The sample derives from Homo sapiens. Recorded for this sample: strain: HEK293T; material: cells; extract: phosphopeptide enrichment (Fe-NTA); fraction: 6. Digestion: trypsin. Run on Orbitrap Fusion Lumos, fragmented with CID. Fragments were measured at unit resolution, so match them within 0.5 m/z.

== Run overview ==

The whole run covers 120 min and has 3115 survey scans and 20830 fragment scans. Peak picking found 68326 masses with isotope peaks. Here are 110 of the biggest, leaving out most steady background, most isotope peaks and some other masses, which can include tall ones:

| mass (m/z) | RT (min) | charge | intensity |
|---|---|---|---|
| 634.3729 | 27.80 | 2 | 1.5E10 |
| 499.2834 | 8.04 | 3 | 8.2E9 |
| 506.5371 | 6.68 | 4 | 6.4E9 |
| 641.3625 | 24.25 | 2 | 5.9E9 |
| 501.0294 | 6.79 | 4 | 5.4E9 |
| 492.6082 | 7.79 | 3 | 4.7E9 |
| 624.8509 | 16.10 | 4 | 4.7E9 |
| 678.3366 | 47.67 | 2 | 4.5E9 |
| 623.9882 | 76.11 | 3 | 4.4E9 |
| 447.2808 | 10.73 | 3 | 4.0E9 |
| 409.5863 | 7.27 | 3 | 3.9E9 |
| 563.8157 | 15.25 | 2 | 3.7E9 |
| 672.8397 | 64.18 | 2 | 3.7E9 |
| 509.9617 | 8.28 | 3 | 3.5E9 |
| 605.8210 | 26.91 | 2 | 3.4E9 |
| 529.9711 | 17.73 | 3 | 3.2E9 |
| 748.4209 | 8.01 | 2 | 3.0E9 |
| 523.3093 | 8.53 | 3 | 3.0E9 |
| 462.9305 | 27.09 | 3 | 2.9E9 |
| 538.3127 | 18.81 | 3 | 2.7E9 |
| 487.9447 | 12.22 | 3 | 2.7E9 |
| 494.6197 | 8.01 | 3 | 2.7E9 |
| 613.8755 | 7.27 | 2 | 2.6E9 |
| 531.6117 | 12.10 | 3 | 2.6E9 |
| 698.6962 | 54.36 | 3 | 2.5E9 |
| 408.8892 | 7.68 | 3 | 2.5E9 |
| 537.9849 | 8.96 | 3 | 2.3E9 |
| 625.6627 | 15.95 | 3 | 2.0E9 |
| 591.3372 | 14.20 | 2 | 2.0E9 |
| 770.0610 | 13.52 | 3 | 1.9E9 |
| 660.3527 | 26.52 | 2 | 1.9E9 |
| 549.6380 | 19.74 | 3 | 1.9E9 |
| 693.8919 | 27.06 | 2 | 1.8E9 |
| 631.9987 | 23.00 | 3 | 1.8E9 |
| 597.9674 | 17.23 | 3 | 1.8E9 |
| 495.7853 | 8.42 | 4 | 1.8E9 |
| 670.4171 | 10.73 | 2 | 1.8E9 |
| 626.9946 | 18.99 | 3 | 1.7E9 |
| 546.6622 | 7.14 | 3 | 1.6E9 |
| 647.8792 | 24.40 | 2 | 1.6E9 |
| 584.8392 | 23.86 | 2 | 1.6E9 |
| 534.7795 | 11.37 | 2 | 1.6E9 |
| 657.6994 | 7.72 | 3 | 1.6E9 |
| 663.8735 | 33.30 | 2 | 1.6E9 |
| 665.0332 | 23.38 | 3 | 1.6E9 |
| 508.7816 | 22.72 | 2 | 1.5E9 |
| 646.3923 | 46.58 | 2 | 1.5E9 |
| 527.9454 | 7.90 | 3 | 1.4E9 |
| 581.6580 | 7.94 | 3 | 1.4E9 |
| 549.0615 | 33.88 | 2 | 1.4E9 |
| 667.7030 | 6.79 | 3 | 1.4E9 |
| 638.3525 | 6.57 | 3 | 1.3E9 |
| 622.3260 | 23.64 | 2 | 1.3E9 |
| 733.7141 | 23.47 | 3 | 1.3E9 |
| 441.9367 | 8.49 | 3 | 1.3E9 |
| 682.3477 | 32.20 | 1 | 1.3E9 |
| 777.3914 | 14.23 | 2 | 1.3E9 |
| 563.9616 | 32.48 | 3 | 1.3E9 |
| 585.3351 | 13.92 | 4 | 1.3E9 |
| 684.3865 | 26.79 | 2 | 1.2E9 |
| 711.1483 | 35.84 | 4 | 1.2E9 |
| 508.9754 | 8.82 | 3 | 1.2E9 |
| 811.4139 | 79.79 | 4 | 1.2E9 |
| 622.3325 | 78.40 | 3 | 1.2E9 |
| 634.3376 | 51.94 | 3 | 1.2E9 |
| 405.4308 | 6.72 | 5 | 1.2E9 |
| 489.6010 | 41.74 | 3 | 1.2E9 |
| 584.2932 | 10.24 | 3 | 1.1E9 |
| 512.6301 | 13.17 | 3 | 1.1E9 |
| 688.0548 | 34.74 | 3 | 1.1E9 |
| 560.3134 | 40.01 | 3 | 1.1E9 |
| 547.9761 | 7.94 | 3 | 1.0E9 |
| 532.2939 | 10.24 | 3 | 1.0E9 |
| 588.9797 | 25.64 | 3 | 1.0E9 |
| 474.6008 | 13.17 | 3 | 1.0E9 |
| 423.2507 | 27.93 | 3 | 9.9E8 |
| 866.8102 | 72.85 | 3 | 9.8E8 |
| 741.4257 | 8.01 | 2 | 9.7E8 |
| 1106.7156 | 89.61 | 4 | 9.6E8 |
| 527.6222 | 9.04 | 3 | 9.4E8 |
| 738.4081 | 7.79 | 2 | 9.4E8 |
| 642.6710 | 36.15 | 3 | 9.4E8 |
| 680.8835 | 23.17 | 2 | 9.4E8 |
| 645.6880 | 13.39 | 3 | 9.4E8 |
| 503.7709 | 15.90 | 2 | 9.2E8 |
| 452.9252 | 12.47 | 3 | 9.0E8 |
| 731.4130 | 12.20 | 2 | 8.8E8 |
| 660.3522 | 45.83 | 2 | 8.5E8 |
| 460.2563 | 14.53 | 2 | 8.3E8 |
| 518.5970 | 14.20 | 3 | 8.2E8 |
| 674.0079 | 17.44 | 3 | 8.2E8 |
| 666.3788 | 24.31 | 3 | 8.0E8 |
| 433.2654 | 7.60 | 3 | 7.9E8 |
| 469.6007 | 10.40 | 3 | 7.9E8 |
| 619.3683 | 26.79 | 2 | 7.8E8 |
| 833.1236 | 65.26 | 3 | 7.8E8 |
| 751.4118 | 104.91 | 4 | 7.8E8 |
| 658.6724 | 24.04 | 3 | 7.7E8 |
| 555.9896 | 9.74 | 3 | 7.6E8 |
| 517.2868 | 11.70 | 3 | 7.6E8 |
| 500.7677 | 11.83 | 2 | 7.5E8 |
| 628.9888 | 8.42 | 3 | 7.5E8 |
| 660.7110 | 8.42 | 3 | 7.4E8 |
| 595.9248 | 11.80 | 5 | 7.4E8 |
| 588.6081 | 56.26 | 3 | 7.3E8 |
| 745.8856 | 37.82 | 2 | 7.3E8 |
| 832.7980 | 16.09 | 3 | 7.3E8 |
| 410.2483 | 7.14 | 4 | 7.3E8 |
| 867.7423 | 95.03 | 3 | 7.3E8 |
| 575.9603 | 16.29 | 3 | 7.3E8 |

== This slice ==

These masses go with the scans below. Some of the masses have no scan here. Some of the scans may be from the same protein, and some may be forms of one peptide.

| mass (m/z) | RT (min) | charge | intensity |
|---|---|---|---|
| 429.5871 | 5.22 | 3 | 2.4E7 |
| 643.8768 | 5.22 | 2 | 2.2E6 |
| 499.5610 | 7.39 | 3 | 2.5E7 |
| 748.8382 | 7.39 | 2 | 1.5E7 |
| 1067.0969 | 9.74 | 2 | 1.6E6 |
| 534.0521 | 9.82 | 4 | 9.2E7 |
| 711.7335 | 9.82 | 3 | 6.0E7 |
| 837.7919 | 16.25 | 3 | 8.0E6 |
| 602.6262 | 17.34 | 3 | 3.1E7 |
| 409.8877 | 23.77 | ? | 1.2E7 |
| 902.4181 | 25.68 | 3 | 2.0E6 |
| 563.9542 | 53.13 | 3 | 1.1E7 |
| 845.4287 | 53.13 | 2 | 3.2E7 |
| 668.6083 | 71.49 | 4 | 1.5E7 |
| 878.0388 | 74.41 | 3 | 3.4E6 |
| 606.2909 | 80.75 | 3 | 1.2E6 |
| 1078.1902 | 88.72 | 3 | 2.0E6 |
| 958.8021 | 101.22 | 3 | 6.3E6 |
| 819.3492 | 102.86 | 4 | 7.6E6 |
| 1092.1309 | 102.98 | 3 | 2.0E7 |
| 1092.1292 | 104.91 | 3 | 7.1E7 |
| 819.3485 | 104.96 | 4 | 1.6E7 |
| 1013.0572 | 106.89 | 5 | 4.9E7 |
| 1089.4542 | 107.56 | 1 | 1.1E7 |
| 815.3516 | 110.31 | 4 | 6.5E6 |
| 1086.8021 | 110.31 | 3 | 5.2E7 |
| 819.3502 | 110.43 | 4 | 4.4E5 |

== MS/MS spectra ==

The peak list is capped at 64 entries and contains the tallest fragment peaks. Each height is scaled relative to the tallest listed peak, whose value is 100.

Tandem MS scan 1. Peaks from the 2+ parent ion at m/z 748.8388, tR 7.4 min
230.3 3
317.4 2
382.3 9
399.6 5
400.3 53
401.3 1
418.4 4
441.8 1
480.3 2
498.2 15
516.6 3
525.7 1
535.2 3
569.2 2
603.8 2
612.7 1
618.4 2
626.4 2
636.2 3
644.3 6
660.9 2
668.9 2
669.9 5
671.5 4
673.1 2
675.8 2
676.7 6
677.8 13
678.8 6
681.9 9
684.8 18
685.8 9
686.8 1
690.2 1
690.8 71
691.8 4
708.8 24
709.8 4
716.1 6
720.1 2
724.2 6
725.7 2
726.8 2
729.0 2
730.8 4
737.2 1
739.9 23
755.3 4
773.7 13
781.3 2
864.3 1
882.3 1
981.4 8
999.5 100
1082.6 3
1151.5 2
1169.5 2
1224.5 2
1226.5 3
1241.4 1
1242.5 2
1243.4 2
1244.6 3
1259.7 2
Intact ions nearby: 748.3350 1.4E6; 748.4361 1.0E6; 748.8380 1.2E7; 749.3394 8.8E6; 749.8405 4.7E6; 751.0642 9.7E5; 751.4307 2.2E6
Fragment annotation: 535.2 y4, 636.2 y5 +T, 773.7 y6 +H, 999.5 y8 +PE, 317.4 b1 +[+229.1629]-S, 498.2 b2 +T[+79.9663], 724.2 b4 +PE, 755.3 y6-H2O, 981.4 y8-H2O, 1082.6 y9-H3PO4, 400.3 b2-H3PO4, 626.4 b4-H3PO4, 382.3 b5-H3PO4^2, 1224.5 b9-H3PO4, 739.9 precursor-H2O^2, 401.3 b2-H3PO4 isotope
What it could be: {"[+229.1629]-ST[+79.9663]PEHTWSSR": "good, 95%"}
Source protein: Chromodomain-helicase-DNA-binding protein 1 (CHD1, O14646)

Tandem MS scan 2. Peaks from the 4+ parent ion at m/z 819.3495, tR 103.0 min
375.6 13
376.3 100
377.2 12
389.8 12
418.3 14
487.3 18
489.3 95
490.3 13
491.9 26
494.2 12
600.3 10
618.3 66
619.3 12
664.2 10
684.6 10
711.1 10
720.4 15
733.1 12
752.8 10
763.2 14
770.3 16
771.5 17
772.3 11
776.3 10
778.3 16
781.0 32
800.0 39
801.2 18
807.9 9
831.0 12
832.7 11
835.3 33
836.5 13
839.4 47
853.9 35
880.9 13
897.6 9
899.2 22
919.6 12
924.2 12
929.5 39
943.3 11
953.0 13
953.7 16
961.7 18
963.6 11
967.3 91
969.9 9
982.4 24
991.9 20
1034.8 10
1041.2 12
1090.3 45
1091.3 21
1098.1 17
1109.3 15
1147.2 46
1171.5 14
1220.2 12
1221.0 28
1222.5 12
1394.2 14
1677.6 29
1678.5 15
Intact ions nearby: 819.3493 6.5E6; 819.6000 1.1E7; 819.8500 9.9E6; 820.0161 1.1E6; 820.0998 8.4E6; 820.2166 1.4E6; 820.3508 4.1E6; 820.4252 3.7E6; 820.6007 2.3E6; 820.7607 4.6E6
Fragment annotation: 376.3 y1 +K[+229.1629], 489.3 y2 +L, 618.3 y3 +E, 778.3 y4 +C[+57.0215], 389.8 y4^2, 835.3 y5 +G, 418.3 y5^2, 982.4 y6 +F, 491.9 y6^2, 1222.5 y18^2, 853.9 y19^3 +D, 897.6 y20^3 +M, 953.0 y21^3 +S[+79.9663], 831.0 b6, 1677.6 b13, 839.4 b13^2, 1090.3 b17^2, 1147.2 b18^2 +L, 1221.0 b19^2 +F, 600.3 y3-H2O, 733.1 b6-H3PO4, 1041.2 b17-H3PO4^2, 1098.1 b18-H3PO4^2, 1171.5 b19-H3PO4^2, 943.3 b15-NH3^2 or b15-H2O^2, 377.2 y1 isotope, 490.3 y2 isotope, 619.3 y3 isotope, 836.5 y5 isotope, 1678.5 b13 isotope
What it could be: {"[+42.0106]-MEDS[+79.9663]MDM[+15.9949]DMSPLRPQNYLFGC[+57.0215]ELK[+229.1629]": "tentative, 45%", "[+42.0106]-MEDS[+79.9663]MDMDM[+15.9949]SPLRPQNYLFGC[+57.0215]ELK[+229.1629]": "tentative, 40%", "[+42.0106]-MEDSMDM[+15.9949]DMS[+79.9663]PLRPQNYLFGC[+57.0215]ELK[+229.1629]": "speculative, 10%"}
The site of the modification is ambiguous.
Source protein: Nucleophosmin (NPM1, P06748)

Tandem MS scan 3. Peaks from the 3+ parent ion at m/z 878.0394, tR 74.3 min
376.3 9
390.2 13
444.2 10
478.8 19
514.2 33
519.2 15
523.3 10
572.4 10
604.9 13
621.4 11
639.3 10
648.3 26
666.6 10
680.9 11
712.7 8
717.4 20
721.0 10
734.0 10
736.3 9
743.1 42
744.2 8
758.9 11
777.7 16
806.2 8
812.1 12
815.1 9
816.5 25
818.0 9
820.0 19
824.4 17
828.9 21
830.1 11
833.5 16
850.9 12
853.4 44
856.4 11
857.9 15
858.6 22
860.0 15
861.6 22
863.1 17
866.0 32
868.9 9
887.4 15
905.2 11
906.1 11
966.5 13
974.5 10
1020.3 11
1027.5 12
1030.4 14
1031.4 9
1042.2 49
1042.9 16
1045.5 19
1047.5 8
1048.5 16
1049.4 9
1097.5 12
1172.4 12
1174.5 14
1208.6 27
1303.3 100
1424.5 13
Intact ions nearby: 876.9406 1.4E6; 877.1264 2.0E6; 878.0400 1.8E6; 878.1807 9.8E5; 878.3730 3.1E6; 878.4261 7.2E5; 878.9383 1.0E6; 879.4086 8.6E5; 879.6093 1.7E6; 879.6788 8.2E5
Fragment annotation: 390.2 y3 +TNR, 519.2 y4 +E, 648.3 y5 +E, 1424.5 y11, 712.7 y11^2, 717.4 b4, 816.5 b5 +V, 887.4 b6 +A, 974.5 b7 +S, 1045.5 b8 +A, 1208.6 b9 +Y, 1172.4 b18^2, 824.4 y14-H3PO4^2, 860.0 y15-H3PO4^2, 639.3 b10-H3PO4^2, 721.0 b11-H3PO4^2, 1048.5 b16-H2O^2
What it could be: {"[+229.1629]-MWVAVASAYS[+79.9663]YSDDEEETNR": "tentative, 55%", "[+229.1629]-MWVAVASAYSYS[+79.9663]DDEEETNR": "tentative, 40%"}
The site of the modification is ambiguous.
Source protein: Isoform 2 of DENN domain-containing protein 4C (DENND4C, Q5VZ89-7) (or a close relative)

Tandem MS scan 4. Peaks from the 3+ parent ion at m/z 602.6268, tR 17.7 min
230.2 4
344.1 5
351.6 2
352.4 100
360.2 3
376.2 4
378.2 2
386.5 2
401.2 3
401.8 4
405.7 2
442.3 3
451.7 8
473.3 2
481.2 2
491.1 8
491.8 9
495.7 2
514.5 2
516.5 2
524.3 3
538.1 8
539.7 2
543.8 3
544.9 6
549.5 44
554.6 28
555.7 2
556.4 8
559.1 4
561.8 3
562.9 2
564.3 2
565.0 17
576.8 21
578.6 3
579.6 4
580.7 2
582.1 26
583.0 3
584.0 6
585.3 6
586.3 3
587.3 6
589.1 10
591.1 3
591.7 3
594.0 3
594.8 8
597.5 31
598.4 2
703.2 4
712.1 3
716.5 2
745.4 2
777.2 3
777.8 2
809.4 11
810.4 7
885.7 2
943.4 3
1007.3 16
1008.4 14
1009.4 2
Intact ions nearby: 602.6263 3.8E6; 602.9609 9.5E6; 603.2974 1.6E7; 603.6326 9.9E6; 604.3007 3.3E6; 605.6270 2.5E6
Fragment annotation: no assignments
What it could be: none found

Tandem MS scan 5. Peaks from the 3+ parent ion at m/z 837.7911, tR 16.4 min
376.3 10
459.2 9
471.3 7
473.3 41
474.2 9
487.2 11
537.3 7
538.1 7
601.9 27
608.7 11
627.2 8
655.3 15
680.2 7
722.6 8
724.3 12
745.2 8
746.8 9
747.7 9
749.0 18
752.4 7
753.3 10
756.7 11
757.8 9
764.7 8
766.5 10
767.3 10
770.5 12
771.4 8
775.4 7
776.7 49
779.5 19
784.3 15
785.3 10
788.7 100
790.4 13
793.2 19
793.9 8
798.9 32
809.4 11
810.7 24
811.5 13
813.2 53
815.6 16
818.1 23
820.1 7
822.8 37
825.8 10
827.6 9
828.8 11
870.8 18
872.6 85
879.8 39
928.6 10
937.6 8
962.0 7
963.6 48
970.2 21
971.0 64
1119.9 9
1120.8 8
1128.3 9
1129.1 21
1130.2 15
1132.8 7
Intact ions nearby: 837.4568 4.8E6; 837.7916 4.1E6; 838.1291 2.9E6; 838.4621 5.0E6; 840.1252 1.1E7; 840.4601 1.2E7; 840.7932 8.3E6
Fragment annotation: no assignments
What it could be: no reliable match

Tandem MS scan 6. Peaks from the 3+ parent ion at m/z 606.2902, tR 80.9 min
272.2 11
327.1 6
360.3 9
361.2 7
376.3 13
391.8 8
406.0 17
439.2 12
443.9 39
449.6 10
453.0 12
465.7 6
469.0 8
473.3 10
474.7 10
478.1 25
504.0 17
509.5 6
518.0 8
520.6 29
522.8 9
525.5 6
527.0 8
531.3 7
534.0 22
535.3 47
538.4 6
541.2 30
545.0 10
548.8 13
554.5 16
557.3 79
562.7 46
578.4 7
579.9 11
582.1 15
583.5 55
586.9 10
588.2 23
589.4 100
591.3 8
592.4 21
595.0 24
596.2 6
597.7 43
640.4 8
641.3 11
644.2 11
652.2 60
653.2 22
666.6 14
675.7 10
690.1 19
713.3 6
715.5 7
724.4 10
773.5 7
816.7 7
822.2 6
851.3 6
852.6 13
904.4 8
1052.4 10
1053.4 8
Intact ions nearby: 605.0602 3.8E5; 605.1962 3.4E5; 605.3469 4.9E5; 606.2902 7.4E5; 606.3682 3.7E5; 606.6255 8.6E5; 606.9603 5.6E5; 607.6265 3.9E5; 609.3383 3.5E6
Fragment annotation: 272.2 y2 +PR, 439.2 y3 +S[+79.9663], 652.2 y6 +GGV, 504.0 y10^2, 531.3 b3 +[+229.1629]-MGL, 1052.4 b8, 527.0 b8^2, 583.5 b9^2 +I, 640.4 b11^2 +GG, 690.1 b12^2 +V, 713.3 b5-H3PO4, 449.6 b7-H3PO4^2, 478.1 b8-H3PO4^2, 518.0 b8-H2O^2, 562.7 b10-H3PO4^2, 591.3 b11-H3PO4^2, 595.0 y12-H3PO4^2 or y5, 644.2 b4 or y12^2, 724.4 b13-H3PO4^2 or y8-H3PO4, 653.2 y6 isotope, 1053.4 b8 isotope
What it could be: {"[+229.1629]-MGLLS[+79.9663]PSGIGGVS[+79.9663]PR": "good, 95%"}
Source protein: Protein Smaug homolog 2 (SAMD4B, Q5PRF9)

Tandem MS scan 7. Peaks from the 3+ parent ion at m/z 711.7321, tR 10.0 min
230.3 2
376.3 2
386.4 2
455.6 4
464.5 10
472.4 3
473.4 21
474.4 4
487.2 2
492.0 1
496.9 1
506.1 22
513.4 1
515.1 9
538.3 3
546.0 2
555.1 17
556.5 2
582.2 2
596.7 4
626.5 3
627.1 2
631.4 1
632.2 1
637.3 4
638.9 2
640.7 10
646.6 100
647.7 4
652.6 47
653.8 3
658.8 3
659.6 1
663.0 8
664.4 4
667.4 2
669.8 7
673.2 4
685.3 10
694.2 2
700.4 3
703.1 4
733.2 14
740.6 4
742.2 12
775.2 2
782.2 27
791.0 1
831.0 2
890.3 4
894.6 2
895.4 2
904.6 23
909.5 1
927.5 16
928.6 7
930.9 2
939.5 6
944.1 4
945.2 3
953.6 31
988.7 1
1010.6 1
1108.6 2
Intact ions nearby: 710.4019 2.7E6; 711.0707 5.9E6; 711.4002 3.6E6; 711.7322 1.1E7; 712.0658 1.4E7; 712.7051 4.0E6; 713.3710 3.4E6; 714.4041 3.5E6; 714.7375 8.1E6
Fragment annotation: 473.4 y2 +PK[+229.1629], 555.1 y5^2 +PK[+229.1629]T[+79.9663], 740.6 b6^2, 927.5 b4-H3PO4, 464.5 b4-H3PO4^2, 782.2 b7-H3PO4^2, 506.1 y5-H3PO4^2 or y4^2, 474.4 y2 isotope, 928.6 b4-H3PO4 isotope
What it could be: {"[+229.1629]-QEK[+229.1629]T[+79.9663]PK[+229.1629]T[+79.9663]PK[+229.1629]": "firm, 99%"}
Source protein: Nucleophosmin (NPM1, P06748)

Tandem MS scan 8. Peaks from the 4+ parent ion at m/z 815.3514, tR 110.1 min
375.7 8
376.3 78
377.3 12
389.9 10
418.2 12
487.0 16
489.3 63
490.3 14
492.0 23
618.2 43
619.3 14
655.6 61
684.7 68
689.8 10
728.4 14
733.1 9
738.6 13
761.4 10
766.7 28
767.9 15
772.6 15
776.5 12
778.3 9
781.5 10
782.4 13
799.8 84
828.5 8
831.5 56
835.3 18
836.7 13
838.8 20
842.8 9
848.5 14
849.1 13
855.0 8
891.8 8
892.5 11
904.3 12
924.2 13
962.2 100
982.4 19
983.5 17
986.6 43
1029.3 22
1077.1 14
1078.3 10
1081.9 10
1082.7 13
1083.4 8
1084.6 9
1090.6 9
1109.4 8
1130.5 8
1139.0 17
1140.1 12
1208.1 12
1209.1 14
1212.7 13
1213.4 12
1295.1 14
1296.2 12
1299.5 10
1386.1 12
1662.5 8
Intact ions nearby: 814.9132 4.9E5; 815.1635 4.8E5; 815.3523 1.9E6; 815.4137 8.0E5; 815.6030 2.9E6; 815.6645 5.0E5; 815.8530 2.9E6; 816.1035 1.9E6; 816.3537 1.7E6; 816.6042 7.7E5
Fragment annotation: 376.3 y1 +K[+229.1629], 489.3 y2 +L, 618.2 y3 +E, 778.3 y4 +C[+57.0215], 835.3 y5 +G, 982.4 y6 +F, 492.0 y6^2, 799.8 y11^2, 655.6 y14^3 +PLR, 684.7 y15^3 +S, 986.6 y22^3, 1029.3 y23^3 +E, 962.2 b7, 1077.1 b8 +D, 1208.1 b9 +M, 1295.1 b10 +S, 831.5 b13^2 +PLR, 1139.0 b18^2, 1212.7 b19^2 +F, 761.4 y4-NH3, 487.0 b4-H3PO4, 733.1 b6-H3PO4, 782.4 b13-H3PO4^2, 389.9 y4^2 or a3, 418.2 b3 or y5^2, 1082.7 b17^2 or y16-H2O^2, 377.3 y1 isotope, 490.3 y2 isotope, 619.3 y3 isotope, 1078.3 b8 isotope, 1296.2 b10 isotope
What it could be: {"[+42.0106]-MEDS[+79.9663]MDMDMSPLRPQNYLFGC[+57.0215]ELK[+229.1629]": "fair, 80%", "[+42.0106]-MEDSMDMDMS[+79.9663]PLRPQNYLFGC[+57.0215]ELK[+229.1629]": "speculative, 20%"}
The site of the modification is ambiguous.
Source protein: Nucleophosmin (NPM1, P06748)

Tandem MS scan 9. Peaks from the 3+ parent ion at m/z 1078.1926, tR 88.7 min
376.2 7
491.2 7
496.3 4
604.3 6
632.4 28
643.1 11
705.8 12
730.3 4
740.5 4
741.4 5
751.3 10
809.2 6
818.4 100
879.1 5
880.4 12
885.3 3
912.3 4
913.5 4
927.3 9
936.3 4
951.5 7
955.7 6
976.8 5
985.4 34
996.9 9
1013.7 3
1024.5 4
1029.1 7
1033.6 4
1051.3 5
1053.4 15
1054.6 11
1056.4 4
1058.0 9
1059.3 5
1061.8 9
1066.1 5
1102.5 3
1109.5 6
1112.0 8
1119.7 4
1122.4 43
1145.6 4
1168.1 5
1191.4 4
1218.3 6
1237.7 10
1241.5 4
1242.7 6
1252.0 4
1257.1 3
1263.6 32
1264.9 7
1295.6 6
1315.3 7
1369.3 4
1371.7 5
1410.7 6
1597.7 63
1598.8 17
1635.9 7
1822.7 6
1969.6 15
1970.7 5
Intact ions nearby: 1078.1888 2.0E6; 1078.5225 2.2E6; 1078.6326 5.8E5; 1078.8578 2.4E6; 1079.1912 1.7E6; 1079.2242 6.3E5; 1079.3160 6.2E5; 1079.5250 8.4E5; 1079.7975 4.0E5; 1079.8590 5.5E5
Fragment annotation: no assignments
What it could be: no peptide assigned

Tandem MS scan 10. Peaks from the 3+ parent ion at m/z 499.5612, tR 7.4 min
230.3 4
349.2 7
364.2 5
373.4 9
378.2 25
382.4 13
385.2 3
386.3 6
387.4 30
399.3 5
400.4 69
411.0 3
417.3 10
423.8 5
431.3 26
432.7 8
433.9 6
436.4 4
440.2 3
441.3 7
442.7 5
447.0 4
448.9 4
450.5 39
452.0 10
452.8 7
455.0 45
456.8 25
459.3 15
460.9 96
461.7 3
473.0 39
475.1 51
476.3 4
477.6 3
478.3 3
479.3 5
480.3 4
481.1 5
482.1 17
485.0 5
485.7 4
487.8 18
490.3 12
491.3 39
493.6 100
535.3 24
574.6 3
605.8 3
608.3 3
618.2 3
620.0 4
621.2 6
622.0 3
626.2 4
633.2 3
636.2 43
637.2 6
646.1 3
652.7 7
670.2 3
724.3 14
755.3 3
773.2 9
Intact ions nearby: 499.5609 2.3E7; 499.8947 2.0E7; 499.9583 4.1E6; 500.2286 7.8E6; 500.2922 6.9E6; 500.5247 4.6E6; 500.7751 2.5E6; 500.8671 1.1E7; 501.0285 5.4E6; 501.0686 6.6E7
Same neutral mass as scan 1, at another charge and at about the same time. The peaks in common include that scan's b4, y4, y5 and y6.
Fragment annotation: 349.2 y3 +SSR, 535.3 y4 +W, 636.2 y5 +T, 773.2 y6 +H, 387.4 y6^2, 452.0 y7^2 +E, 724.3 b4, 431.3 b5^2 +H, 482.1 b6^2 +T, 378.2 y6-H2O^2, 382.4 b5-H3PO4^2, 432.7 b6-H3PO4^2, 493.6 precursor-H2O^3, 637.2 y5 isotope
What it could be: {"[+229.1629]-ST[+79.9663]PEHTWSSR": "tentative, 60%", "[+229.1629]-S[+79.9663]TPEHTWSSR": "speculative, 35%"}
The site of the modification is ambiguous.
Source protein: Chromodomain-helicase-DNA-binding protein 1 (CHD1, O14646)

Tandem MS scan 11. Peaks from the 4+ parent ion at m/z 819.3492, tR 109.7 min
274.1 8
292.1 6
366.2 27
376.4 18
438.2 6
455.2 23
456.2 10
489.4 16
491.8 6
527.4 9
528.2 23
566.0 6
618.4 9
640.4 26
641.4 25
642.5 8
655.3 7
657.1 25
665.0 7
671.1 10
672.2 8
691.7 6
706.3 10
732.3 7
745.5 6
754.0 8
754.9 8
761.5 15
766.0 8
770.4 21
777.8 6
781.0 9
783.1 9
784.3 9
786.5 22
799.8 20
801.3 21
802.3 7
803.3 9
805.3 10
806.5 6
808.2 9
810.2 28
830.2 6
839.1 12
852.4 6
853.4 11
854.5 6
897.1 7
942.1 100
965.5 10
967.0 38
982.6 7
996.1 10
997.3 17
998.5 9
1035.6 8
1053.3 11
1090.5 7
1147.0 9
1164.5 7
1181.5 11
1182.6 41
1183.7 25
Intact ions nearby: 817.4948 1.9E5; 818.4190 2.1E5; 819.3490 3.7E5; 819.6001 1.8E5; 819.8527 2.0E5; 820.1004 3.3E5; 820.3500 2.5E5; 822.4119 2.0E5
Fragment annotation: 376.4 y1 +K[+229.1629], 489.4 y2 +L, 618.4 y3 +E, 491.8 y6^2 +FGC[+57.0215], 754.9 y16^3, 1090.5 b17^2, 1147.0 b18^2 +L, 965.5 y6-NH3, 761.5 b12^2 or y4-NH3, 839.1 b14-H3PO4^2 or b13^2
What it could be: {"[+42.0106]-M[+15.9949]EDSMDMDMS[+79.9663]PLRPQNYLFGC[+57.0215]ELK[+229.1629]": "speculative, 35%", "[+42.0106]-M[+15.9949]EDS[+79.9663]MDMDMSPLRPQNYLFGC[+57.0215]ELK[+229.1629]": "speculative, 25%", "[+42.0106]-MEDS[+79.9663]M[+15.9949]DMDMSPLRPQNYLFGC[+57.0215]ELK[+229.1629]": "speculative, 10%", "[+42.0106]-MEDS[+79.9663]MDMDM[+15.9949]SPLRPQNYLFGC[+57.0215]ELK[+229.1629]": "speculative, 10%"}
The site of the modification is ambiguous.
Source protein: Nucleophosmin (NPM1, P06748), if the peptide is right

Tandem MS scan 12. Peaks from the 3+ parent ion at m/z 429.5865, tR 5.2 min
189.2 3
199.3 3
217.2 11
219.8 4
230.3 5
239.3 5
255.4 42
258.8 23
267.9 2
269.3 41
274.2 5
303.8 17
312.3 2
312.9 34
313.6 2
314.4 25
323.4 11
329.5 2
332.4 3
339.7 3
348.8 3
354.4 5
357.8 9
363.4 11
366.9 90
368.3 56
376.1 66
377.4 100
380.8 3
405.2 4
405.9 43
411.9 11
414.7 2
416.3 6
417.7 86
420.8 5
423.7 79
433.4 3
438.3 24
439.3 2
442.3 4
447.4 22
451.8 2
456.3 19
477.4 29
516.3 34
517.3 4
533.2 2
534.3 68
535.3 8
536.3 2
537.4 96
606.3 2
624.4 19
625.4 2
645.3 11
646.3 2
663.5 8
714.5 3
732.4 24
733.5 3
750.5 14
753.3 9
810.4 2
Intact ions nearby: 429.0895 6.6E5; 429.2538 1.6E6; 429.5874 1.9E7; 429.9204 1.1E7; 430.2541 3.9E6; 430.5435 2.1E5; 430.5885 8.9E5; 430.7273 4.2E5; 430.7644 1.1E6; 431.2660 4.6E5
Fragment annotation: 477.4 y2 +TK[+229.1629], 239.3 y2^2, 534.3 y3 +G, 663.5 y4 +E, 332.4 y4^2, 750.5 y5 +S, 438.3 b2 +[+229.1629]-HA, 219.8 b2^2, 537.4 b3 +V, 269.3 b3^2, 624.4 b4 +S, 312.9 b4^2, 753.3 b5 +E, 377.4 b5^2, 810.4 b6 +G, 405.9 b6^2, 456.3 b7^2 +T, 323.4 y4-H2O^2, 732.4 y5-H2O, 303.8 b4-H2O^2, 368.3 b5-H2O^2, 447.4 b7-H2O^2, 376.1 y1 or y5^2, 423.7 precursor-H2O^3, 439.3 b2 isotope, 535.3 y3 isotope, 625.4 b4 isotope, 733.5 y5-H2O isotope
What it could be: {"[+229.1629]-HAVSEGTK[+229.1629]": "firm, 98%"}
Source protein: Histone H2B type 3-B (H2BC26, Q8N257) (or a close relative)

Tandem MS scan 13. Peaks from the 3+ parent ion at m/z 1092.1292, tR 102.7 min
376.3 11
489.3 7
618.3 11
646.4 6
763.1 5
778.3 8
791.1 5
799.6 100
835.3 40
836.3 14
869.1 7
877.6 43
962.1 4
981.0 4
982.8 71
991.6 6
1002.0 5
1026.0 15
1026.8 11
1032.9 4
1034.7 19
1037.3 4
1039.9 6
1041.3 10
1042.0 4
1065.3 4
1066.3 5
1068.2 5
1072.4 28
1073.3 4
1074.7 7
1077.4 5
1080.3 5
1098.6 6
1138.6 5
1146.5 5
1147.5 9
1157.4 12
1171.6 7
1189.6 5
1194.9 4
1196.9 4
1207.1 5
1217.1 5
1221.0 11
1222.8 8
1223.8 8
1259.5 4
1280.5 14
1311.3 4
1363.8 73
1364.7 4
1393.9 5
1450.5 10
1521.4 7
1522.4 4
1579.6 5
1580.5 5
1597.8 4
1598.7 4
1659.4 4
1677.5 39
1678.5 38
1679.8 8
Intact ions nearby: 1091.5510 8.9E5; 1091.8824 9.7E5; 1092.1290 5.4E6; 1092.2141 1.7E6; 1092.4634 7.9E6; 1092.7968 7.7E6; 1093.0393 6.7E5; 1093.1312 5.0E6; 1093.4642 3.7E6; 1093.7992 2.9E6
Fragment annotation: 376.3 y1 +K[+229.1629], 489.3 y2 +L, 618.3 y3 +E, 778.3 y4 +C[+57.0215], 835.3 y5 +G, 1597.8 y11, 799.6 y11^2, 877.6 y12^2 +R, 982.8 y14^2 +PL, 1026.0 y15^2 +S, 1157.4 y17^2 +DM[+15.9949], 1222.8 y18^2 +M, 1034.7 y23^3, 962.1 b7, 1311.3 b10 +DM[+15.9949]S, 1521.4 b12 +PL, 1677.5 b13 +R, 1450.5 b23^2, 1579.6 b13-H3PO4, 1659.4 b13-H2O, 1041.3 b17-H3PO4^2, 1171.6 b19-H3PO4^2, 1280.5 y19^2 or b21-H3PO4^2, 836.3 y5 isotope, 1522.4 b12 isotope, 1580.5 b13-H3PO4 isotope, 1598.7 y11 isotope, 1678.5 b13 isotope
What it could be: {"[+42.0106]-MEDS[+79.9663]MDMDM[+15.9949]SPLRPQNYLFGC[+57.0215]ELK[+229.1629]": "good, 90%"}
Source protein: Nucleophosmin (NPM1, P06748)

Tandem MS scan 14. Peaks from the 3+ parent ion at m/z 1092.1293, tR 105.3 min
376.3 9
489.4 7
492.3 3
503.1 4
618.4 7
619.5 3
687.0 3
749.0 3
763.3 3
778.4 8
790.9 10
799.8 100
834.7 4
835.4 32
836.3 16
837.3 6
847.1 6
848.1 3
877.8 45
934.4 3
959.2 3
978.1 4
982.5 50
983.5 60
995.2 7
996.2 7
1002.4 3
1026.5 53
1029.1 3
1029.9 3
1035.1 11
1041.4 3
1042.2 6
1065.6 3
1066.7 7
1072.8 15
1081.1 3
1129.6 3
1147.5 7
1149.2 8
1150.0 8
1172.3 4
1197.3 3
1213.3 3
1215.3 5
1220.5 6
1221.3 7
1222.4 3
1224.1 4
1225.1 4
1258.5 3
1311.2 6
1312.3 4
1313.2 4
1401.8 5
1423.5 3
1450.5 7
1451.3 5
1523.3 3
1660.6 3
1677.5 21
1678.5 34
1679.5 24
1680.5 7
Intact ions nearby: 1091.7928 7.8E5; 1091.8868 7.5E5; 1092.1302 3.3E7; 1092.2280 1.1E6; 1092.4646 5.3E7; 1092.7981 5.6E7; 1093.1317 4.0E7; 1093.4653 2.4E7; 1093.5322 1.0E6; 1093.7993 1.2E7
Same precursor as scan 13, but 3 min later. A modification may sit on another residue here, which would move the fragments between the two sites. Shared peaks include that scan's b13, y1, y2, y3, y4, y5, y11^2 and y12^2.
Fragment annotation: 376.3 y1 +K[+229.1629], 489.4 y2 +L, 618.4 y3 +E, 778.4 y4 +C[+57.0215], 835.4 y5 +G, 982.5 y6 +F, 687.0 y9^2 +NYL, 799.8 y11^2 +PQ, 877.8 y12^2 +R, 1026.5 y15^2 +SPL, 1149.2 y17^2 +DM, 847.1 b6, 978.1 b7 +M, 1311.2 b10 +DMS, 1677.5 b13 +PLR, 1220.5 b19^2, 503.1 b4-H3PO4, 995.2 b8-H3PO4, 1213.3 b10-H3PO4, 1423.5 b12-H3PO4, 1041.4 b17-H3PO4^2, 619.5 y3 isotope, 836.3 y5 isotope, 848.1 b6 isotope, 1312.3 b10 isotope
What it could be: {"[+42.0106]-M[+15.9949]EDS[+79.9663]MDMDMSPLRPQNYLFGC[+57.0215]ELK[+229.1629]": "tentative, 55%", "[+42.0106]-MEDS[+79.9663]M[+15.9949]DMDMSPLRPQNYLFGC[+57.0215]ELK[+229.1629]": "speculative, 35%", "[+42.0106]-MEDS[+79.9663]MDM[+15.9949]DMSPLRPQNYLFGC[+57.0215]ELK[+229.1629]": "speculative, 5%"}
The site of the modification is ambiguous.
Source protein: Nucleophosmin (NPM1, P06748)

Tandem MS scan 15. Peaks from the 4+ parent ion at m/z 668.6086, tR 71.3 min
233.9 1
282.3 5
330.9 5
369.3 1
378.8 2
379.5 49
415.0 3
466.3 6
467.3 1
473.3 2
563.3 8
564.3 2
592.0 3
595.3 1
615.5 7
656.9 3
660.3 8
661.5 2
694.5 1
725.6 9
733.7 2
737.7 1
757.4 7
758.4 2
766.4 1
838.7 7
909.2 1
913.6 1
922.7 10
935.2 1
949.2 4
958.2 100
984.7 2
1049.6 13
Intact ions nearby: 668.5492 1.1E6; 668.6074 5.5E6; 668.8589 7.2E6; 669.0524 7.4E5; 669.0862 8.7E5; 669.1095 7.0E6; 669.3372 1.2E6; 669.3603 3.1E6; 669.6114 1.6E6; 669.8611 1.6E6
Fragment annotation: 466.3 y4, 282.3 y5^2 +P, 660.3 y6 +P, 330.9 y6^2, 757.4 y7 +P, 379.5 y7^2, 415.0 y8^2 +A, 725.6 b11^2, 922.7 b15^2, 958.2 b16^2 +A, 949.2 b16-H2O^2, 467.3 y4 isotope, 661.5 y6 isotope, 758.4 y7 isotope
What it could be: {"[+229.1629]-SPT[+79.9663]PPPTLHLVPEPAAPPPPPPR": "tentative, 45%", "[+229.1629]-S[+79.9663]PTPPPTLHLVPEPAAPPPPPPR": "tentative, 40%"}
The site of the modification is ambiguous.
Source protein: BRD4-interacting chromatin-remodeling complex-associated protein (BICRA, Q9NZM4)

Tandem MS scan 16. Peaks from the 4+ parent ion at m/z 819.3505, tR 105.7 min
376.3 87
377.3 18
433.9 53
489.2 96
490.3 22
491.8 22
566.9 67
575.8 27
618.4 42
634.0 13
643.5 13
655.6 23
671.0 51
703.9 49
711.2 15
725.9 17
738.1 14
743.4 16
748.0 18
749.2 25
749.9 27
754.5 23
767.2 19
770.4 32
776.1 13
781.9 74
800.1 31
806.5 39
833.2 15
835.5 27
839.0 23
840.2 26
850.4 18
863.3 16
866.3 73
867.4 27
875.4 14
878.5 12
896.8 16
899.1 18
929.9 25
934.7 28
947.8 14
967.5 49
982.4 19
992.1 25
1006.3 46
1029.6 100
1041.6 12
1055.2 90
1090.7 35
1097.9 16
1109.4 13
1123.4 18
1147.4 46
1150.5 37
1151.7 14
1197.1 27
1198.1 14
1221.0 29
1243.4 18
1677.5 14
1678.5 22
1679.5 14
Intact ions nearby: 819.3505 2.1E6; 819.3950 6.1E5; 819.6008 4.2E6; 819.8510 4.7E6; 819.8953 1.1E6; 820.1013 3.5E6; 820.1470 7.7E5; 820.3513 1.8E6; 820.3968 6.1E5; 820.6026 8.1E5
The same neutral mass as scan 13, at another charge, but 3 min later. A modification may sit on another residue here, which would move the fragments between the two sites. The peaks in common include scan 13's b13, y1, y2, y3 and y5.
Fragment annotation: 376.3 y1 +K[+229.1629], 489.2 y2 +L, 618.4 y3 +E, 835.5 y5 +GC[+57.0215], 491.8 y6^2 +F, 711.2 y15^3, 875.4 y19^3, 947.8 y21^3 +SM, 767.2 b6, 1677.5 b13, 1090.7 b17^2, 1147.4 b18^2 +L, 749.2 b6-H2O, 1041.6 b17-H3PO4^2, 1097.9 b18-H3PO4^2, 655.6 y14^3 or b11-H3PO4^2, 839.0 b14-H3PO4^2 or b13^2, 982.4 y6 or y14^2, 377.3 y1 isotope, 490.3 y2 isotope
What it could be: {"[+42.0106]-M[+15.9949]EDSMDMDMS[+79.9663]PLRPQNYLFGC[+57.0215]ELK[+229.1629]": "fair, 75%", "[+42.0106]-MEDSM[+15.9949]DMDMS[+79.9663]PLRPQNYLFGC[+57.0215]ELK[+229.1629]": "speculative, 15%"}
The site of the modification is ambiguous.
Source protein: Nucleophosmin (NPM1, P06748)

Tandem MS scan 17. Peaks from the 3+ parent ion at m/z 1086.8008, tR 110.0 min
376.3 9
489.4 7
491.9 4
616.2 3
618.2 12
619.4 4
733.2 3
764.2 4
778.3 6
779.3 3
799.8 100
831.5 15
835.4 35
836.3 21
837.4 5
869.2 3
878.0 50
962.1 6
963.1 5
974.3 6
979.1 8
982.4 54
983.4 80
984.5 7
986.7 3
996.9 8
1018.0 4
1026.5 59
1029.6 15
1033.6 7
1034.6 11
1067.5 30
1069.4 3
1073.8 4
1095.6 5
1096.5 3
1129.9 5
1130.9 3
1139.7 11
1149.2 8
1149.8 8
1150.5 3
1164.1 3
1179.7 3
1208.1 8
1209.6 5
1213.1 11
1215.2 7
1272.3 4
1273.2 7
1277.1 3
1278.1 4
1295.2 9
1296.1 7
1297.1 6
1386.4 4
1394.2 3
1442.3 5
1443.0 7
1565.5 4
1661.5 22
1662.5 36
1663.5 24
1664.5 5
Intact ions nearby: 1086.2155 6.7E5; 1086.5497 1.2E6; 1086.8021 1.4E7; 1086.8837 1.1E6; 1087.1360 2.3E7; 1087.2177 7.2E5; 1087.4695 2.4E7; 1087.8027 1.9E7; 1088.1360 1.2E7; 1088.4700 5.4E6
Compared with scan 13, the neutral mass is about 15.99 Da lighter. Recurring here: scan 13's b7, y1, y2, y3, y4, y5 and y11^2. Moved by the same mass, divided by the ion's charge: that scan's b10 to 1295.2, b13 to 1661.5, y17^2 to 1149.2.
Fragment annotation: 376.3 y1 +K[+229.1629], 489.4 y2 +L, 618.2 y3 +E, 778.3 y4 +C[+57.0215], 835.4 y5 +G, 982.4 y6 +F, 491.9 y6^2, 1095.6 y7 +L, 799.8 y11^2, 1026.5 y15^2, 1149.2 y17^2 +DM, 962.1 b7, 1208.1 b9 +DM, 1295.2 b10 +S, 1661.5 b13 +PLR, 831.5 b13^2, 733.2 b6-H3PO4, 979.1 b8-H3PO4, 1277.1 b10-H2O, 1033.6 b17-H3PO4^2, 619.4 y3 isotope, 779.3 y4 isotope, 836.3 y5 isotope, 963.1 b7 isotope, 1096.5 y7 isotope, 1296.1 b10 isotope
What it could be: {"[+42.0106]-MEDS[+79.9663]MDMDMSPLRPQNYLFGC[+57.0215]ELK[+229.1629]": "firm, 99%"}
Source protein: Nucleophosmin (NPM1, P06748)

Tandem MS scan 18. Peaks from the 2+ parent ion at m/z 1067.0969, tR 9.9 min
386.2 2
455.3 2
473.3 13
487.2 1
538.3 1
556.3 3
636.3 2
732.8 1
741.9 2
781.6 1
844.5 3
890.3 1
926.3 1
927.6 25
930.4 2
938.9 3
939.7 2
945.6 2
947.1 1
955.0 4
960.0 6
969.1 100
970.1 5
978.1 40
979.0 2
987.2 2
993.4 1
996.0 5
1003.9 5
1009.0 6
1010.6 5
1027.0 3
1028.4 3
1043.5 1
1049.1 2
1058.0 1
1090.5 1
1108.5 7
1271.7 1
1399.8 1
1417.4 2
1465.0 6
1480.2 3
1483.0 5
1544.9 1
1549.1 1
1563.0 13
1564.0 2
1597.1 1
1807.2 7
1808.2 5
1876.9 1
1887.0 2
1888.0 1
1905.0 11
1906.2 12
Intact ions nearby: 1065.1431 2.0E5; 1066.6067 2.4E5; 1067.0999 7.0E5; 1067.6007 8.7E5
Fragment annotation: 473.3 y2 +PK[+229.1629], 1108.5 y5 +PK[+229.1629]T[+79.9663], 844.5 b3 +[+229.1629]-QEK[+229.1629], 455.3 y2-H2O, 556.3 y3-H3PO4, 1010.6 y5-H3PO4, 1549.1 y7-H3PO4, 927.6 b4-H3PO4, 1563.0 b7-H3PO4, 1564.0 b7-H3PO4 isotope
What it could be: {"[+229.1629]-QEK[+229.1629]T[+79.9663]PK[+229.1629]T[+79.9663]PK[+229.1629]": "firm, 99%"}
Source protein: Nucleophosmin (NPM1, P06748)

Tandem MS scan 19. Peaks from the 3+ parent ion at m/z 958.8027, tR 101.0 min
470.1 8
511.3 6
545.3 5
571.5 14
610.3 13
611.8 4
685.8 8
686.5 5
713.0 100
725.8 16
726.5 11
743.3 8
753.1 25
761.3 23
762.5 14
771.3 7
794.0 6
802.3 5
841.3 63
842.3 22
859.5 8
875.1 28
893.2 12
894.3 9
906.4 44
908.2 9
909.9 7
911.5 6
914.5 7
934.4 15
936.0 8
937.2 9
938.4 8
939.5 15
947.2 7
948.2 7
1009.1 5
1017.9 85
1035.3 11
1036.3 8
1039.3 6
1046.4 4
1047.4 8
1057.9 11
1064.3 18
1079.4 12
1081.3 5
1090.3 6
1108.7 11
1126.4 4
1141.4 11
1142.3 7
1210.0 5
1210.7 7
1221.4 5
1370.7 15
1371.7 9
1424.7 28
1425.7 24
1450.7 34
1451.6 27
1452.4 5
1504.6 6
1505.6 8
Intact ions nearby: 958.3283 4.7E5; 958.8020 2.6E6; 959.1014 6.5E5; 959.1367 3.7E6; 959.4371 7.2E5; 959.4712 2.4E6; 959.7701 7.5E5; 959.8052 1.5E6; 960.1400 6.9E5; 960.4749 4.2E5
Fragment annotation: 545.3 y5, 771.3 y7 +PE, 1141.4 y10 +WPS, 571.5 y10^2, 1424.7 y13 +PGE, 713.0 y13^2, 875.1 y16^2 +PQV, 1017.9 y19^2 +PTS, 841.3 b5, 1039.3 b7 +PT, 1126.4 b8 +S, 1450.7 b11 +PQV, 743.3 b5-H3PO4, 794.0 b13-H2O^2, 911.5 b15-H3PO4^2, 725.8 b12-H3PO4^2 or b11^2, 842.3 b5 isotope, 1142.3 y10 isotope, 1425.7 y13 isotope, 1451.6 b11 isotope
What it could be: {"[+229.1629]-SMS[+79.9663]LIPTSPQVPGEWPSPEELGAR": "tentative, 50%", "[+229.1629]-SMSLIPTS[+79.9663]PQVPGEWPSPEELGAR": "speculative, 20%", "[+229.1629]-S[+79.9663]MSLIPTSPQVPGEWPSPEELGAR": "speculative, 10%", "[+229.1629]-SMSLIPT[+79.9663]SPQVPGEWPSPEELGAR": "speculative, 5%"}
The site of the modification is ambiguous.
Source protein: Protein Smaug homolog 2 (SAMD4B, Q5PRF9)

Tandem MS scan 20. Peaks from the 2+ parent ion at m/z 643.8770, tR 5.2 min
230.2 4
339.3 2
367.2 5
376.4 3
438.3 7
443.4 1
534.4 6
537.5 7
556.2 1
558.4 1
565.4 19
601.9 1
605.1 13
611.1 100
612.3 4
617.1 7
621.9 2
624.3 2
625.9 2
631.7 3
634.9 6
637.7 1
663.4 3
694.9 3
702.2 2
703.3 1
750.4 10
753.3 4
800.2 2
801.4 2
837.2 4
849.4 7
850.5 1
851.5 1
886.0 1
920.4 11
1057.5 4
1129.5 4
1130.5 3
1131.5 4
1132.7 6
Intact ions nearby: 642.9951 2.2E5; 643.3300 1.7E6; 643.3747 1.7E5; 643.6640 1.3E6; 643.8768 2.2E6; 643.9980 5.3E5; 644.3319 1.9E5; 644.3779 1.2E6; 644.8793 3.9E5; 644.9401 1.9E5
Same neutral mass as scan 12, at another charge and at about the same time. Shared peaks include scan 12's b2, b3, b4, b5, y3, y4 and y5.
Fragment annotation: 376.4 y1 +K[+229.1629], 534.4 y3 +GT, 663.4 y4 +E, 750.4 y5 +S, 849.4 y6 +V, 920.4 y7 +A, 367.2 b1 +[+229.1629]-H, 438.3 b2 +A, 537.5 b3 +V, 624.3 b4 +S, 753.3 b5 +E, 634.9 precursor-H2O^2, 850.5 y6 isotope
What it could be: {"[+229.1629]-HAVSEGTK[+229.1629]": "good, 95%"}
Source protein: Histone H2B type 3-B (H2BC26, Q8N257) (or a close relative)

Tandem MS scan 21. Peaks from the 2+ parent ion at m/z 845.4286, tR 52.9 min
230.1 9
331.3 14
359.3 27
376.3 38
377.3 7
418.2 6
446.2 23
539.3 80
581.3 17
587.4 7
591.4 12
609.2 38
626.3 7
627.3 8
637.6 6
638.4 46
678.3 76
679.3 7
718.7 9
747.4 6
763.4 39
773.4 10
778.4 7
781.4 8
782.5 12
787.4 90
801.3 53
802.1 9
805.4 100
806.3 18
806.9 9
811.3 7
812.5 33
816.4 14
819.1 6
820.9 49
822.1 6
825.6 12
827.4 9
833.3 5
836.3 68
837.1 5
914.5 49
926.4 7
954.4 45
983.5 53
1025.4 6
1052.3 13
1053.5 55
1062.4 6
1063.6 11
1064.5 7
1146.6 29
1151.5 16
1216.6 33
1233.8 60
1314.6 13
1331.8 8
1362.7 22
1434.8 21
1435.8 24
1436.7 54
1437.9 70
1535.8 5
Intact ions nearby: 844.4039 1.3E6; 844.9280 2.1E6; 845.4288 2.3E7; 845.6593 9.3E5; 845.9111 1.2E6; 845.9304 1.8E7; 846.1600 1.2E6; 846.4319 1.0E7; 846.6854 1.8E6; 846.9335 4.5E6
Fragment annotation: 376.3 y1 +K[+229.1629], 539.3 y2 +Y, 638.4 y3 +V, 801.3 y4 +Y, 914.5 y5 +I, 1331.8 y8 +SYS[+79.9663], 446.2 b2 +[+229.1629]-ES, 609.2 b3 +Y, 1052.3 b6 +S[+79.9663]IY, 1151.5 b7 +V, 983.5 y6-H3PO4, 1063.6 y6-H2O, 1146.6 y7-H3PO4, 591.4 b3-H2O, 678.3 b4-H3PO4, 954.4 b6-H3PO4, 1053.5 b7-H3PO4, 1216.6 b8-H3PO4, 331.3 a1, 418.2 a2, 581.3 a3, 359.3 b1 or y1-NH3, 1314.6 b8 or y8-NH3, 836.3 precursor-H2O^2, 377.3 y1 isotope, 679.3 b4-H3PO4 isotope, 802.1 y4 isotope
What it could be: {"[+229.1629]-ESYS[+79.9663]IYVYK[+229.1629]": "firm, 99%"}
Source protein: Histone H2B type 3-B (H2BC26, Q8N257) (or a close relative)

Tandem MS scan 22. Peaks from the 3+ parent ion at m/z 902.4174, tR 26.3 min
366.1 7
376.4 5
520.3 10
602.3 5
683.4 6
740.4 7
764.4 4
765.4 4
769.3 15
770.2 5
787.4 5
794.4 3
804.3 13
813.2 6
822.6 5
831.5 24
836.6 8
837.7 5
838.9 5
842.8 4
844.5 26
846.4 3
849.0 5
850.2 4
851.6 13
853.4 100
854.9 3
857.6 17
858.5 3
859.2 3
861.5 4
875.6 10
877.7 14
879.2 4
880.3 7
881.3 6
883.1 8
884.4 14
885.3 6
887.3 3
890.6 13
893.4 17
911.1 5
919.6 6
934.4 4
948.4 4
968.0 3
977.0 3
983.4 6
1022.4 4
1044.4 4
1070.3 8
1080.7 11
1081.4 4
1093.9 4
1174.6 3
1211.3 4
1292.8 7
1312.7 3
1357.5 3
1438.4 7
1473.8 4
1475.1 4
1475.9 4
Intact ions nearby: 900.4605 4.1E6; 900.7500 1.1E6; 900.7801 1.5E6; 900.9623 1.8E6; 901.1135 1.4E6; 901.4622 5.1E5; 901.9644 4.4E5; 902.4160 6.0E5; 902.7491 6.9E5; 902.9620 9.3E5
Fragment annotation: 376.4 y1 +K[+229.1629], 520.3 y3 +GS, 683.4 y4 +Y, 740.4 y5 +G, 1312.7 y11, 787.4 b5, 919.6 b15^2, 851.6 y6-NH3, 884.4 b6-NH3, 813.2 b14-H3PO4^2, 934.4 b16-H3PO4^2, 1044.4 b18-H3PO4^2, 769.3 b13-H3PO4^2 or b5-H2O, 885.3 b6-NH3 isotope
What it could be: {"[+229.1629]-LESIDNHS[+79.9663]STGGQSDQGYGSK[+229.1629]": "tentative, 40%", "[+229.1629]-LESIDNHSS[+79.9663]TGGQSDQGYGSK[+229.1629]": "speculative, 30%", "[+229.1629]-LESIDNHSST[+79.9663]GGQSDQGYGSK[+229.1629]": "speculative, 20%", "[+229.1629]-LES[+79.9663]IDNHSSTGGQSDQGYGSK[+229.1629]": "speculative, 5%"}
The site of the modification is ambiguous.
Source protein: Isoform 2 of DENN domain-containing protein 4C (DENND4C, Q5VZ89-7)

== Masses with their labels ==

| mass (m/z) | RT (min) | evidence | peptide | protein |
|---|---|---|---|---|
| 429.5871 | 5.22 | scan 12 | [+229.1629]-HAVSEGTK[+229.1629] | H2BC26 (or a close relative) |
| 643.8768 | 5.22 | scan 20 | [+229.1629]-HAVSEGTK[+229.1629] | H2BC26 (or a close relative) |
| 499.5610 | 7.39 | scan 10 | [+229.1629]-ST[+79.9663]PEHTWSSR (site uncertain) | CHD1 |
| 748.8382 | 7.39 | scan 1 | [+229.1629]-ST[+79.9663]PEHTWSSR | CHD1 |
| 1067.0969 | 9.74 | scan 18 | [+229.1629]-QEK[+229.1629]T[+79.9663]PK[+229.1629]T[+79.9663]PK[+229.1629] | NPM1 |
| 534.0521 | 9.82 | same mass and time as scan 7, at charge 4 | [+229.1629]-QEK[+229.1629]T[+79.9663]PK[+229.1629]T[+79.9663]PK[+229.1629] | NPM1 |
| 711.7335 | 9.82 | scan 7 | [+229.1629]-QEK[+229.1629]T[+79.9663]PK[+229.1629]T[+79.9663]PK[+229.1629] | NPM1 |
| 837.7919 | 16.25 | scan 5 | unknown | - |
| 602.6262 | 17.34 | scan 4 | unknown | - |
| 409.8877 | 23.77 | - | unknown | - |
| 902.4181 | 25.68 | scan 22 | [+229.1629]-LESIDNHS[+79.9663]STGGQSDQGYGSK[+229.1629] (site uncertain) | DENND4C |
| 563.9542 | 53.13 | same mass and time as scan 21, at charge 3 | [+229.1629]-ESYS[+79.9663]IYVYK[+229.1629] | H2BC26 (or a close relative) |
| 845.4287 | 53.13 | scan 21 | [+229.1629]-ESYS[+79.9663]IYVYK[+229.1629] | H2BC26 (or a close relative) |
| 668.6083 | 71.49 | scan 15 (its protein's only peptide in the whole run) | [+229.1629]-SPT[+79.9663]PPPTLHLVPEPAAPPPPPPR (site uncertain) | BICRA (rests on one peptide) |
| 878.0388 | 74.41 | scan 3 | [+229.1629]-MWVAVASAYS[+79.9663]YSDDEEETNR (site uncertain) | DENND4C (or a close relative) |
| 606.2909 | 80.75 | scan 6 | [+229.1629]-MGLLS[+79.9663]PSGIGGVS[+79.9663]PR | SAMD4B |
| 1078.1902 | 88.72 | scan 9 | unknown | - |
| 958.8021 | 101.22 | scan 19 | [+229.1629]-SMS[+79.9663]LIPTSPQVPGEWPSPEELGAR (site uncertain) | SAMD4B |
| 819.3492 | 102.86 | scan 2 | [+42.0106]-MEDS[+79.9663]MDM[+15.9949]DMSPLRPQNYLFGC[+57.0215]ELK[+229.1629] (site uncertain) | NPM1 |
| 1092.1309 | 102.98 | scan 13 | [+42.0106]-MEDS[+79.9663]MDMDM[+15.9949]SPLRPQNYLFGC[+57.0215]ELK[+229.1629] | NPM1 |
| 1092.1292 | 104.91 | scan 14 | [+42.0106]-M[+15.9949]EDS[+79.9663]MDMDMSPLRPQNYLFGC[+57.0215]ELK[+229.1629] (site uncertain) | NPM1 |
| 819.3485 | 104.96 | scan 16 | [+42.0106]-M[+15.9949]EDSMDMDMS[+79.9663]PLRPQNYLFGC[+57.0215]ELK[+229.1629] (site uncertain) | NPM1 |
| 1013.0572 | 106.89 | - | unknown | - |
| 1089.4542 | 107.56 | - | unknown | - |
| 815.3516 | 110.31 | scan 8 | [+42.0106]-MEDS[+79.9663]MDMDMSPLRPQNYLFGC[+57.0215]ELK[+229.1629] (site uncertain) | NPM1 |
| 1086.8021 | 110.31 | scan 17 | [+42.0106]-MEDS[+79.9663]MDMDMSPLRPQNYLFGC[+57.0215]ELK[+229.1629] | NPM1 |
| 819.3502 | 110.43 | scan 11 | [+42.0106]-M[+15.9949]EDSMDMDMS[+79.9663]PLRPQNYLFGC[+57.0215]ELK[+229.1629] (only a guess) | NPM1, if the peptide is right |

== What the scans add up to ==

- Scans 2, 7, 8, 13, 14, 16, 17 and 18: 2 peptides of Nucleophosmin (NPM1, P06748). These scans cover residues 1-24 and 231-239 of its 294 residues. Scan 11 may belong here too.
- Scans 3 and 22: 2 peptides of Isoform 2 of DENN domain-containing protein 4C (DENND4C, Q5VZ89-7). These scans cover residues 951-971 and 1425-1444 of its 1958 residues. 1 of the peptides could also come from a close relative.
- Scans 6 and 19: 2 peptides of Protein Smaug homolog 2 (SAMD4B, Q5PRF9). These scans cover residues 236-259 and 588-602 of its 694 residues.
- Scans 12, 20 and 21: 2 peptides of Histone H2B type 3-B (H2BC26, Q8N257). These scans cover residues 36-44 and 110-117 of its 126 residues. Each could also come from a close relative.